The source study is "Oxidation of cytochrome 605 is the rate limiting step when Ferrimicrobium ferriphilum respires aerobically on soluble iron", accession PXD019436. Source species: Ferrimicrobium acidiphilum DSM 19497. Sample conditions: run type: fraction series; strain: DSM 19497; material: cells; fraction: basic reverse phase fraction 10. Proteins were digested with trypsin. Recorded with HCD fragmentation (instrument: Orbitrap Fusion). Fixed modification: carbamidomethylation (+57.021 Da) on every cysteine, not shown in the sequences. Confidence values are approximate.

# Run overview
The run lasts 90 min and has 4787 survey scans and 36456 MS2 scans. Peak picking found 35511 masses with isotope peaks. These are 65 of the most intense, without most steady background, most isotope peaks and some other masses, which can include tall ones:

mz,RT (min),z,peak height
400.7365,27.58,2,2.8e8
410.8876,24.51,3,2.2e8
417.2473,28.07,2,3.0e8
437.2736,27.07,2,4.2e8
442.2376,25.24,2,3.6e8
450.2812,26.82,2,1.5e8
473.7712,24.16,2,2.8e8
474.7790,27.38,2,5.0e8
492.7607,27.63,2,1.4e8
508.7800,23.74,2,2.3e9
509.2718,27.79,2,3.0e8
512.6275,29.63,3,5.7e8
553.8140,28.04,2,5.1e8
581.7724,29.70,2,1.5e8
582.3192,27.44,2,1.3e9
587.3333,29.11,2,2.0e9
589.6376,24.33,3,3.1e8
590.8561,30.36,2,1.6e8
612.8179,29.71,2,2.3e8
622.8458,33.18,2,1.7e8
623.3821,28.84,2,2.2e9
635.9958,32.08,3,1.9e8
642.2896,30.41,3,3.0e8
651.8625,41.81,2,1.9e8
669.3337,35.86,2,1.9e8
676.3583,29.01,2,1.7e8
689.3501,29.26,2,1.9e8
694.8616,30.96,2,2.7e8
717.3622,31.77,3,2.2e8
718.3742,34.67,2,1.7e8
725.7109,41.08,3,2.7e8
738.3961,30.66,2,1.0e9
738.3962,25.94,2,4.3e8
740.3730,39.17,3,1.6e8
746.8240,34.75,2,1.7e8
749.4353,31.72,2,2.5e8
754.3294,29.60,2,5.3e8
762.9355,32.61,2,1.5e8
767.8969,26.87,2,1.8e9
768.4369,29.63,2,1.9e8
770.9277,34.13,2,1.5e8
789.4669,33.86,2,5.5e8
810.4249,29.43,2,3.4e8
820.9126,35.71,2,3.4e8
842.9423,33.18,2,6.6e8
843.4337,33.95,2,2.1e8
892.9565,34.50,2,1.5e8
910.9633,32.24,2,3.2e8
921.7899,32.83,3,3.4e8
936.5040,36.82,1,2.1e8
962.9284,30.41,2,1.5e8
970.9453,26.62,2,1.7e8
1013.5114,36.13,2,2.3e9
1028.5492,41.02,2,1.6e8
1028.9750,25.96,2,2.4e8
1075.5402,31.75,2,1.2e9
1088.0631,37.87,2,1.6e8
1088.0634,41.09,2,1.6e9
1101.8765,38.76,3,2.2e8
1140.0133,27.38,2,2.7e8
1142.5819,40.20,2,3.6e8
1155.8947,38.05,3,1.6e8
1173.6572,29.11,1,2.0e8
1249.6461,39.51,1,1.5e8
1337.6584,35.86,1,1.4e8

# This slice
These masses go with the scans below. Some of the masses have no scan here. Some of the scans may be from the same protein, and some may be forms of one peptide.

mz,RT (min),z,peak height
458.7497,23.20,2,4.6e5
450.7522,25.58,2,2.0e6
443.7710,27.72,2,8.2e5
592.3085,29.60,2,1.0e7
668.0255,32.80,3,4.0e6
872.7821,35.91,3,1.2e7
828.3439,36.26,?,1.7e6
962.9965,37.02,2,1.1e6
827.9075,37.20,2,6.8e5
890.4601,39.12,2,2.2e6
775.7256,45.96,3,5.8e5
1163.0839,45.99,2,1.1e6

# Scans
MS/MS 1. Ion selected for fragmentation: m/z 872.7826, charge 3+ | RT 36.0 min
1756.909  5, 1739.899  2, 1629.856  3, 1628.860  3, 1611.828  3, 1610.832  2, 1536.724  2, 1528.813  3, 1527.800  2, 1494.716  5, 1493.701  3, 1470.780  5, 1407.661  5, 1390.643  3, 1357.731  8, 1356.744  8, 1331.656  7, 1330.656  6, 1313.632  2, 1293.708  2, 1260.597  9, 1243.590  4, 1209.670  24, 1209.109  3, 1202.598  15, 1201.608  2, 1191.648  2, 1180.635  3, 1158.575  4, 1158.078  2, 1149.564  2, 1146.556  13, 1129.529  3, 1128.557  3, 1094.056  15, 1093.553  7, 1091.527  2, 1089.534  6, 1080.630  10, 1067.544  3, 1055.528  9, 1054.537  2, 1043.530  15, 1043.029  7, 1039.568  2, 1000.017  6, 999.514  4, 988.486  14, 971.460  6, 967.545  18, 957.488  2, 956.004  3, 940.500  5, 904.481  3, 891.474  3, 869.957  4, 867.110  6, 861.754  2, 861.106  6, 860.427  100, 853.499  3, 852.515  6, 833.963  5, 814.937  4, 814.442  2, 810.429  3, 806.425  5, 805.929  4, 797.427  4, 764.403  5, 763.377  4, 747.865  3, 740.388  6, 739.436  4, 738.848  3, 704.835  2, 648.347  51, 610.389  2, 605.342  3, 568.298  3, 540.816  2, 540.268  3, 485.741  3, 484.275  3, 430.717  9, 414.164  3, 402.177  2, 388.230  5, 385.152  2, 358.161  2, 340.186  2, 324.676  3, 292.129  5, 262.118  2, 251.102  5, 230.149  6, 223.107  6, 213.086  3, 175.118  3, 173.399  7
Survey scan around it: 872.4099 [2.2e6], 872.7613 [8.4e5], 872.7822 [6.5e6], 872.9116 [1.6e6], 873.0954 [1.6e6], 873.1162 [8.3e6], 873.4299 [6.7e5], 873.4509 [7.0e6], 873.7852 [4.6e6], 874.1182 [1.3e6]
Fragment assignments:
860.427 y8
648.347 y6
1209.670 b11
967.545 b9
988.486 y9
1146.556 y11
1080.630 b10
430.717 y8^2
1260.597 y12
1356.744 b12
1089.534 y10
867.110 parent-NH3^3
971.460 y9-NH3
852.515 b8
230.149 int TK
764.403 b14^2
388.230 y4
1470.780 b13
1407.661 y13
806.425 b15-NH3^2
1756.909 b16
763.377 y7
805.929 b15-H2O^2
739.436 b7
814.937 b15^2
869.957 b16-H2O^2
485.741 y9-H2O^2
1128.557 y11-H2O
213.086 int PD
1528.813 b14+i
175.118 y1
1629.856 b15+i
1611.828 b15-NH3
324.676 y6^2
1628.860 b15
484.275 b9^2
1390.643 y13-NH3
568.298 int PIELD
1129.529 y11-NH3
605.342 b11^2
340.186 int PIE
1527.800 b14
358.161 int ELD
610.389 b6
262.118 int FN
1739.899 b16-NH3
1191.648 b11-H2O
1610.832 b15-H2O
540.816 b10^2
1536.724 y14
Best match: GITKPIELDLEFNGTQPDPYGGVR, very strong, 99%
Likely interfering peptide: EATETSSEDPLYILYTSGTTGRPK/3 at m/z 872.76, with y9 904.481, y10 1067.544, y11 1180.635, y12 1293.708

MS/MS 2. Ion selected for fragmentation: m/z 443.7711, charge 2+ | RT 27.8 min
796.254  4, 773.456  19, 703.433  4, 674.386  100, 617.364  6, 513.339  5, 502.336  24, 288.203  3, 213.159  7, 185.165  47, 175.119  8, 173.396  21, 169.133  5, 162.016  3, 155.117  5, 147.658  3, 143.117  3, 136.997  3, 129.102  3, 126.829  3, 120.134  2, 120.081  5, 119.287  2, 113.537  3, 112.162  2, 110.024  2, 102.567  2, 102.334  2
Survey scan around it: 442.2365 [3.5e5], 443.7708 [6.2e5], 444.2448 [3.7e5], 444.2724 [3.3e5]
Fragment assignments:
674.386 y6
185.165 a2
502.336 y4
773.456 y7
175.119 y1
213.159 b2
617.364 y5
288.203 y2
Best match: LVGN(deam)LTIR, very strong, 99%

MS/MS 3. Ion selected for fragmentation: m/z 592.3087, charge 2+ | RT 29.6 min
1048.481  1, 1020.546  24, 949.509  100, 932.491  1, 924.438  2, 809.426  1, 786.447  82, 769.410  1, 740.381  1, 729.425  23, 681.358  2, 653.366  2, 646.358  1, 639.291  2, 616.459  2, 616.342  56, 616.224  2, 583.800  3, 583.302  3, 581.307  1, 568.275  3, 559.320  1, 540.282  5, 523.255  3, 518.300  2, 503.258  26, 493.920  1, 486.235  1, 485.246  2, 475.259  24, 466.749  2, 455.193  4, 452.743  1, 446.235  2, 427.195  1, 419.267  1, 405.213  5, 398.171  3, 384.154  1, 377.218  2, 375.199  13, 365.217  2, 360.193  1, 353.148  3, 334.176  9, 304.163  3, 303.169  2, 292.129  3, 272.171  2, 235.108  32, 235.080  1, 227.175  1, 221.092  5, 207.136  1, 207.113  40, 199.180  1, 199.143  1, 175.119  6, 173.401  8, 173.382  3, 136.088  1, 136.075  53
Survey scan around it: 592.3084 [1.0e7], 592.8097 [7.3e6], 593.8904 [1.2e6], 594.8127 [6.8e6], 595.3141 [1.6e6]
Fragment assignments:
949.509 y8
786.447 y7
616.342 y5
136.075 imm Y
207.113 a2
235.108 b2
503.258 y4
475.259 y8^2
1020.546 y9
729.425 y6
375.199 y3
334.176 int YGL
175.119 y1
540.282 a5
221.092 int YG
405.213 int AYGL
455.193 b4
583.800 parent-NH3^2
583.302 parent-H2O^2
398.171 b3
304.163 y2
292.129 int AYG
568.275 b5
466.749 y8-NH3^2
681.358 b6
653.366 a6
485.246 y4-H2O
365.217 y6^2
932.491 y8-NH3
227.175 int LL
199.180 int LL-CO
486.235 y4-NH3
809.426 b7
427.195 a4
Best match: YAYGLLQAER, very strong, 99%

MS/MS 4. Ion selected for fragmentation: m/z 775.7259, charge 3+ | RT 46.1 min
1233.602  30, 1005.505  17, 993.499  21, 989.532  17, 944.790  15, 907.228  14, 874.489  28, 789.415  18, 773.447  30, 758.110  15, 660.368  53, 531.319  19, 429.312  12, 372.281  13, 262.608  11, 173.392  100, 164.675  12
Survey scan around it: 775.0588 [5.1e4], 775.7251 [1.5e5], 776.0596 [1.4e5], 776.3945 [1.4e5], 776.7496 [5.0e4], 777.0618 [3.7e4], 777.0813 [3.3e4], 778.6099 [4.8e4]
Fragment assignments:
660.368 y6
773.447 y7
1233.602 y11
874.489 y8
993.499 b9
531.319 y5
789.415 b7
989.532 y9
Best match: QLLGDYVFGVDEDTLESVVAR, strong, 90%

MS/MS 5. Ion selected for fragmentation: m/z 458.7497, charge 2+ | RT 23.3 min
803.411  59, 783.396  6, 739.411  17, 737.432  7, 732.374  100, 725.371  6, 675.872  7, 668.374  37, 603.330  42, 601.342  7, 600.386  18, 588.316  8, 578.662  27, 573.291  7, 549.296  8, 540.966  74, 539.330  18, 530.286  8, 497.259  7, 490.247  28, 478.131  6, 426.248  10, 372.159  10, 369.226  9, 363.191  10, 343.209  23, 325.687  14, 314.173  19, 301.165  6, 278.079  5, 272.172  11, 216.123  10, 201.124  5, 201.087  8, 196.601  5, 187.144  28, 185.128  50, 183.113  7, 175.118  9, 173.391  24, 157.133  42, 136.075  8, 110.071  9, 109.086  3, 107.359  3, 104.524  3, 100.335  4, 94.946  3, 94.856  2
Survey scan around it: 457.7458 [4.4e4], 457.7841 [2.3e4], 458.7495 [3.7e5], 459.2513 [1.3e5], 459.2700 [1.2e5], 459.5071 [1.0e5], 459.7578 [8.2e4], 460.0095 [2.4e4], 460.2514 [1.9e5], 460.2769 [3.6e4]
Fragment assignments:
732.374 y6
803.411 y7
185.128 b2
157.133 a2
603.330 y5
668.374 y6-CH4SO
490.247 y4
343.209 y3
314.173 b3
539.330 y5-CH4SO
739.411 y7-CH4SO
272.172 y2
426.248 y4-CH4SO
175.118 y1
201.087 int AE
Best match: LAELM(ox)APR, very strong, 99%

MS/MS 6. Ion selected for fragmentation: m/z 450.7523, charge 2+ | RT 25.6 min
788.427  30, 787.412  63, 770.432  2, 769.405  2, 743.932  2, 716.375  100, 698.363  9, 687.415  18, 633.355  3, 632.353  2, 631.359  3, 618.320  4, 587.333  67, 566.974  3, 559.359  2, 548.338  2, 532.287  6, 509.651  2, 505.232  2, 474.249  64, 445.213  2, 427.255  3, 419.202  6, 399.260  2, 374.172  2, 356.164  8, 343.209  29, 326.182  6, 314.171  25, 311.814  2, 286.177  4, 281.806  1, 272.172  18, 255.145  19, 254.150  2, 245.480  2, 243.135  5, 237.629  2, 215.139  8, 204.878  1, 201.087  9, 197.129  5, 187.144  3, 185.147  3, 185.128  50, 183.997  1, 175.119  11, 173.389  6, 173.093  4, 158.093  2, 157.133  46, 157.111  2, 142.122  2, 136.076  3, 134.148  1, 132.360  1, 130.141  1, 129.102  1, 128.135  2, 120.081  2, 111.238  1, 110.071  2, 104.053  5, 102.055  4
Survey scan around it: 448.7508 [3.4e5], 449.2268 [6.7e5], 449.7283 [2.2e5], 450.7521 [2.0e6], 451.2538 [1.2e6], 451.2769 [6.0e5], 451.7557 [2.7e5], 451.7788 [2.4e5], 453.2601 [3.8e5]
Relative to scan 5, this peptide measures about 15.99 Da lighter. The peaks in common include that scan's b2, b3, y1, y2 and y3. Moved by the same mass: scan 5's y4 to 474.249, y5 to 587.333, y6 to 716.375, y7 to 787.412.
Fragment assignments:
716.375 y6
587.333 y5
474.249 y4
787.412 y7
185.128 b2
157.133 a2
343.209 y3
314.171 b3
255.145 y2-NH3
272.172 y2
175.119 y1
201.087 int AE
698.363 y6-H2O
356.164 int ELM-H2O
215.139 int EL-CO
326.182 y3-NH3
243.135 int EL
104.053 imm M
286.177 a3
102.055 imm E
173.093 int AE-CO
427.255 b4
769.405 y7-H2O
158.093 y1-NH3
399.260 a4
445.213 int AELM
237.629 y4^2
374.172 int ELM
Best match: LAELMAPR, very strong, 99%
Likely interfering peptide: RFDIVVNAGTQK/3 at m/z 449.92, with b3 419.202, b4 532.287, y6 618.320, b5 631.359

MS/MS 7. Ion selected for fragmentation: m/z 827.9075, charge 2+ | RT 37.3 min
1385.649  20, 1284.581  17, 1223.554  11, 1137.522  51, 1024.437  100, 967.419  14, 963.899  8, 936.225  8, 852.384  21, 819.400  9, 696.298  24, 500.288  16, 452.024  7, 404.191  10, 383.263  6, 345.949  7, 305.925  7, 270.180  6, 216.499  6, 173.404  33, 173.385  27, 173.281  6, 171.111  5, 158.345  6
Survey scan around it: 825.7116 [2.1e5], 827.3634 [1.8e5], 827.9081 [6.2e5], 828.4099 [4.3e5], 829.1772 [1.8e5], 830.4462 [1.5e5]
Fragment assignments:
1024.437 y10
1137.522 y11
696.298 y6
852.384 y8
1385.649 y13
1284.581 y12
500.288 b5-H2O
967.419 y9
404.191 y4
819.400 parent-NH3^2
270.180 b3
171.111 b2
Best match: GIVTFLGDGVYQ(deam)GN(deam)GR, strong, 95%

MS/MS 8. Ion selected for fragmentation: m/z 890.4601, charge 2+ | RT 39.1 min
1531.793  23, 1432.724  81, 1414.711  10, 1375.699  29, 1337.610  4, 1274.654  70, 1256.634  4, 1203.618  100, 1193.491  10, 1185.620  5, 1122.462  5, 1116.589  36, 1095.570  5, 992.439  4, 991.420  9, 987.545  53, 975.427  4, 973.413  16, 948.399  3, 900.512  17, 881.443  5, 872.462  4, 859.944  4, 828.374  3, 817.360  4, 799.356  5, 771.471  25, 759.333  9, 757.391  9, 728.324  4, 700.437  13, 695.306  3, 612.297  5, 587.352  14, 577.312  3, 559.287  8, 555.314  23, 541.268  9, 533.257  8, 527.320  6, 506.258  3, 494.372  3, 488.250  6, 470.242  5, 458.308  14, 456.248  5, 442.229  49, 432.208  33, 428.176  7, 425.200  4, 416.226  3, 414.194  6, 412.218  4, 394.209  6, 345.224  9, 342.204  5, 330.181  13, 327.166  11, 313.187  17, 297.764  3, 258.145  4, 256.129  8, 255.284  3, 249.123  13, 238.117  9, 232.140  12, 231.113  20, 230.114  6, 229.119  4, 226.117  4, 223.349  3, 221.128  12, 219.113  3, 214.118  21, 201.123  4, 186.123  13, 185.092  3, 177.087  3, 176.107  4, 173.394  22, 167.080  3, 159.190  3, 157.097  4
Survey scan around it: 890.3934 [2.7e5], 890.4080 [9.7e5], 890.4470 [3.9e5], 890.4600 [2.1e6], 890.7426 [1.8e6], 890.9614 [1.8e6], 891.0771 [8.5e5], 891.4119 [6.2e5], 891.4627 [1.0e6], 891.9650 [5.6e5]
Fragment assignments:
1203.618 y11
1432.724 y14
1274.654 y12
987.545 y9
1116.589 y10
1375.699 y13
771.471 y7
1531.793 y15
231.113 b2-H2O
900.512 y8
587.352 y5
458.308 y4
330.181 b3-H2O
700.437 y6
249.123 b2
221.128 a2
232.140 y2
1414.711 y14-H2O
345.224 y3
757.391 y15-H2O^2
559.287 b6-H2O
488.250 b5-H2O
230.114 int GTA
1256.634 y12-H2O
258.145 int TVG
157.097 int VG
201.123 int TV
506.258 b5
Best match: FTVGTASESEALELLGR, very strong, 99%

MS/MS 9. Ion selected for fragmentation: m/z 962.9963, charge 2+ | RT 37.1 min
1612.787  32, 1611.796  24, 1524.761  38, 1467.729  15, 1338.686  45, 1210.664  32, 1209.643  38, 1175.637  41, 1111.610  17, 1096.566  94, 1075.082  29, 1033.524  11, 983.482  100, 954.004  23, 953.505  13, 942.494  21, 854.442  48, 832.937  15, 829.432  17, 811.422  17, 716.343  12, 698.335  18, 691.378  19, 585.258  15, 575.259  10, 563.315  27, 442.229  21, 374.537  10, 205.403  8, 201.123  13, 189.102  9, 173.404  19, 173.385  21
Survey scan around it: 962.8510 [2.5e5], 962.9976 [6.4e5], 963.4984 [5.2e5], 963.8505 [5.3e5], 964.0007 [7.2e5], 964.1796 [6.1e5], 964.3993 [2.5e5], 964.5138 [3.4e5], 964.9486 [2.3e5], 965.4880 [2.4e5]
Fragment assignments:
983.482 y8
1096.566 y9
854.442 y7
1338.686 y11
1209.643 y10
1524.761 y13
1612.787 y14+i
563.315 y5
1611.796 y14
954.004 parent-H2O^2
691.378 y6
698.335 b7-H2O
811.422 b8-H2O
829.432 b8
1467.729 y12
201.123 b2
716.343 b7
Best match: LSLSGEELIEYQSTLSR, very strong, 99%

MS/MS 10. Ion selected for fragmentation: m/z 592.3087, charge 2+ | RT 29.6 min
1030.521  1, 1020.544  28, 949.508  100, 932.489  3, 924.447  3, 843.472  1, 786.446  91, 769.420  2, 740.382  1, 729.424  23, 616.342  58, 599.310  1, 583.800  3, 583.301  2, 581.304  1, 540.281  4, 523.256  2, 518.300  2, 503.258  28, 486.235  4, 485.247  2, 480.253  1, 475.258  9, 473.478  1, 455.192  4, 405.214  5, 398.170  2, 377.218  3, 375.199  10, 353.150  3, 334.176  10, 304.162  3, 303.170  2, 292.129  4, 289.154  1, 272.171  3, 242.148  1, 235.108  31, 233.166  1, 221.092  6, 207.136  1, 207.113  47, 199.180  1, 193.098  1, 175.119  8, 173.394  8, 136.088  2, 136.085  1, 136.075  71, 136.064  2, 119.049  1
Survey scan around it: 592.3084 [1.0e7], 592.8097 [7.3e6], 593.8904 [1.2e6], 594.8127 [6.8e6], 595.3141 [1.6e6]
The same precursor as scan 3 and at about the same time. Shared peaks include scan 3's y3, y4, y5, y6, y7, y8, y8^2 and y9.
Fragment assignments:
949.508 y8
786.446 y7
136.075 imm Y
616.342 y5
207.113 a2
235.108 b2
503.258 y4
1020.544 y9
729.424 y6
375.199 y3
334.176 int YGL
475.258 y8^2
175.119 y1
221.092 int YG
405.214 int AYGL
455.192 b4
292.129 int AYG
486.235 y4-NH3
304.162 y2
932.489 y8-NH3
583.800 parent-NH3^2
485.247 y4-H2O
398.170 b3
769.420 y7-NH3
583.301 parent-H2O^2
599.310 y5-NH3
193.098 int YG-CO
242.148 int LQ
Best match: YAYGLLQAER, very strong, 99%

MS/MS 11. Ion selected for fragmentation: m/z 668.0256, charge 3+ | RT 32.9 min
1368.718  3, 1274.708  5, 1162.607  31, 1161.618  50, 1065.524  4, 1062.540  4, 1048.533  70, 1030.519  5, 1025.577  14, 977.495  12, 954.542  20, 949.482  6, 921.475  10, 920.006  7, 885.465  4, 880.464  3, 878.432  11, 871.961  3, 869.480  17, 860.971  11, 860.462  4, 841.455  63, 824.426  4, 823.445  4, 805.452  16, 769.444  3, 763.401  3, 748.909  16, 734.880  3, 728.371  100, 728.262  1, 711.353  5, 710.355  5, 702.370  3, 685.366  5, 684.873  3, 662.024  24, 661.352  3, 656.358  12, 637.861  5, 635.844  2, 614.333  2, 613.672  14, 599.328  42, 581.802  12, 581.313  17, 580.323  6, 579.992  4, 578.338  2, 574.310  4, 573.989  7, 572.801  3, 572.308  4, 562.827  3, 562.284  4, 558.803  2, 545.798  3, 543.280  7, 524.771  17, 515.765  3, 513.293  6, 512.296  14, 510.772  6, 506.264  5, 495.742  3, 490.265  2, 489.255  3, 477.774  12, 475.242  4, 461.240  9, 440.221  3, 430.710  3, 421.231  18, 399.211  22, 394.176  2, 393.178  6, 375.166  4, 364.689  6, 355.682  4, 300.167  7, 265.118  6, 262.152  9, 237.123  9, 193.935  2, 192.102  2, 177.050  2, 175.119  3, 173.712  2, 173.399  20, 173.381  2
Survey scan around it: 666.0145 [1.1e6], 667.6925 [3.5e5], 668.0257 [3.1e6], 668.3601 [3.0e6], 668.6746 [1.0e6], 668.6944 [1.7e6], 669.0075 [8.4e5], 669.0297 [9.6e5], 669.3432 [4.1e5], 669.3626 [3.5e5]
Fragment assignments:
728.371 y6
1048.533 b9
841.455 y7
1161.618 b10
599.328 y5
662.024 parent-H2O^3
399.211 y3
954.542 y8
421.231 y7^2
524.771 b9^2
869.480 y15^2
581.313 b10^2
748.909 y13^2
805.452 y14^2
1025.577 y9
512.296 y4
613.672 y16^3
477.774 y8^2
977.495 b8
860.971 y15-NH3^2
878.432 b7
262.152 y2
237.123 a2
300.167 y5^2
920.006 y16^2
513.293 y9^2
393.178 b3
265.118 b2
580.323 y15^3+i
364.689 y6^2
1274.708 b11
1030.519 b9-H2O
637.861 b11^2
710.355 y6-H2O
506.264 b4
824.426 y7-NH3
579.992 y15^3
572.308 b10-H2O^2
375.166 b3-H2O
823.445 y7-H2O
355.682 y6-H2O^2
515.765 b9-H2O^2
572.801 b10-NH3^2
489.255 b8^2
175.119 y1
763.401 b6
562.827 y10^2
702.370 b12^2
1368.718 y12
430.710 b7-H2O^2
Best match: YTQLKEDVALLESLHSR, very strong, 99%

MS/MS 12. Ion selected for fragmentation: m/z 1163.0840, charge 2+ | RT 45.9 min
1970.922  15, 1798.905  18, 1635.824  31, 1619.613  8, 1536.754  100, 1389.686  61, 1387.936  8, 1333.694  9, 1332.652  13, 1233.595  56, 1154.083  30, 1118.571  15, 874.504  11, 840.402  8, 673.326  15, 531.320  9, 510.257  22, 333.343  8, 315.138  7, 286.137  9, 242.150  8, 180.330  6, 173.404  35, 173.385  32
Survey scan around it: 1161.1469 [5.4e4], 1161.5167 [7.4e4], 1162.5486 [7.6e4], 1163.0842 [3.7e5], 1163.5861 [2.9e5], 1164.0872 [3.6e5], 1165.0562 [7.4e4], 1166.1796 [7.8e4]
Same neutral mass as scan 4, in a different charge state and at about the same time. The peaks in common include scan 4's y5, y8 and y11.
Fragment assignments:
1536.754 y14
1389.686 y13
1233.595 y11
1635.824 y15
1154.083 parent-H2O^2
510.257 b5-NH3
1798.905 y16
1970.922 y18
1118.571 y10
673.326 b6-NH3
1332.652 y12
874.504 y8
531.320 y5
242.150 b2
Best match: QLLGDYVFGVDEDTLESVVAR, very strong, 99%

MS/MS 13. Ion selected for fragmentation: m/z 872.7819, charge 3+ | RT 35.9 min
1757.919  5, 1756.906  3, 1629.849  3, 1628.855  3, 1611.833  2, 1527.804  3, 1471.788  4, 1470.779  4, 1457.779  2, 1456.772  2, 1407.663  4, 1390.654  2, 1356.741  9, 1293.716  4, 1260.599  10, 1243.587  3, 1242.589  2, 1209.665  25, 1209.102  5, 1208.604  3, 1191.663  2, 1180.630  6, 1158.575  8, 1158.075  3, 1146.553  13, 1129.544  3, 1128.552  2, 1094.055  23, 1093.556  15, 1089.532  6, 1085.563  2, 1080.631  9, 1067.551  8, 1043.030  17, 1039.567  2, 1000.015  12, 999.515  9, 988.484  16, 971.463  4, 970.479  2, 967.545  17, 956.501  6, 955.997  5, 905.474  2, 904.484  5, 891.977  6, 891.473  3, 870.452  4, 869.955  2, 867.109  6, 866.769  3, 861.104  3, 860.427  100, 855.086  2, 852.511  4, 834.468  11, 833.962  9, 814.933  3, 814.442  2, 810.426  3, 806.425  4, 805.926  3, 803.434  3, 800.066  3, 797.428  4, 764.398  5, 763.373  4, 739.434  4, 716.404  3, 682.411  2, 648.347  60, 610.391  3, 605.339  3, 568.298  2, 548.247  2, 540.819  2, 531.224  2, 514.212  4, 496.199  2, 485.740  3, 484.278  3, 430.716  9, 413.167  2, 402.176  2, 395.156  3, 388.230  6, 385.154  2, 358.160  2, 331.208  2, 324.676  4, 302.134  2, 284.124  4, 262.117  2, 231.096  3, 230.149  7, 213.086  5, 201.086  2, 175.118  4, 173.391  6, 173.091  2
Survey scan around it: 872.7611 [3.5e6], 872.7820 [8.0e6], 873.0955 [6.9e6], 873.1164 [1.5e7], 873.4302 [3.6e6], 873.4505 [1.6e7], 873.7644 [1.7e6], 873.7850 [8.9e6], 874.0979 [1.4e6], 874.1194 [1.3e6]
Same precursor as scan 1 and at about the same time. The peaks in common include that scan's y7, y8, y8^2, y9, y10, y11, y12 and y13.
Fragment assignments:
860.427 y8
648.347 y6
1209.665 b11
967.545 b9
988.484 y9
1146.553 y11
1260.599 y12
1080.631 b10
1356.741 b12
430.716 y8^2
230.149 int TK
1089.532 y10
867.109 parent-NH3^3
388.230 y4
764.398 b14^2
1757.919 b16+i
213.086 int PD
1407.663 y13
1471.788 b13+i
806.425 b15-NH3^2
739.434 b7
971.463 y9-NH3
324.676 y6^2
852.511 b8
1470.779 b13
870.452 b16-NH3^2
763.373 y7
175.118 y1
814.933 b15^2
610.391 b6
485.740 y9-H2O^2
1756.906 b16
1629.849 b15+i
805.926 b15-H2O^2
605.339 b11^2
1628.855 b15
1527.804 b14
484.278 b9^2
866.769 parent-H2O^3
358.160 int ELD
568.298 int PIELD
1191.663 b11-H2O
869.955 b16-H2O^2
1128.552 y11-H2O
540.819 b10^2
331.208 y3
970.479 y9-H2O
1611.833 b15-NH3
1242.589 y12-H2O
262.117 int FN
Best match: GITKPIELDLEFNGTQPDPYGGVR, very strong, 99%
Likely interfering peptide: EATETSSEDPLYILYTSGTTGRPK/3 at m/z 872.76, with b2 201.086, b3 302.134, y7 716.404, y8 803.434, y9 904.484, y10 1067.551, y11 1180.630, y12 1293.716, y13 1456.772

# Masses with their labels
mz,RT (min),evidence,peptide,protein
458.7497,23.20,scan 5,LAELM(ox)APR,cinA
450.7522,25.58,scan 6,LAELMAPR,cinA
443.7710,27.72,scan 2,LVGN(deam)LTIR,yceI
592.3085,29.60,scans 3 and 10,YAYGLLQAER,prfB
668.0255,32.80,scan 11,YTQLKEDVALLESLHSR,prfB
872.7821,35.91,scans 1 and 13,GITKPIELDLEFNGTQPDPYGGVR,yceI
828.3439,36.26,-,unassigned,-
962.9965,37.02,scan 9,LSLSGEELIEYQSTLSR,gatC
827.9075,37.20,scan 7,GIVTFLGDGVYQ(deam)GN(deam)GR,lpdG
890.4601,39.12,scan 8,FTVGTASESEALELLGR,cinA
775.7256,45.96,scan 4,QLLGDYVFGVDEDTLESVVAR,cinA
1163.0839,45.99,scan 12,QLLGDYVFGVDEDTLESVVAR,cinA

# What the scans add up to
- Scans 1, 2 and 13: 2 peptides of Protein YceI (yceI, A0A0D8FS63). These scans cover residues 109-140 of its 184 residues.
- Scans 3, 10 and 11: 2 peptides of Peptide chain release factor 2 (prfB, A0A0D8FUY5). These scans cover residues 57-73 and 183-192 of its 367 residues.
- Scans 4, 5, 6, 8 and 12: 3 peptides of CinA-like protein (cinA, A0A0D8FVT7). These scans cover residues 189-196, 221-237 and 244-264 of its 413 residues.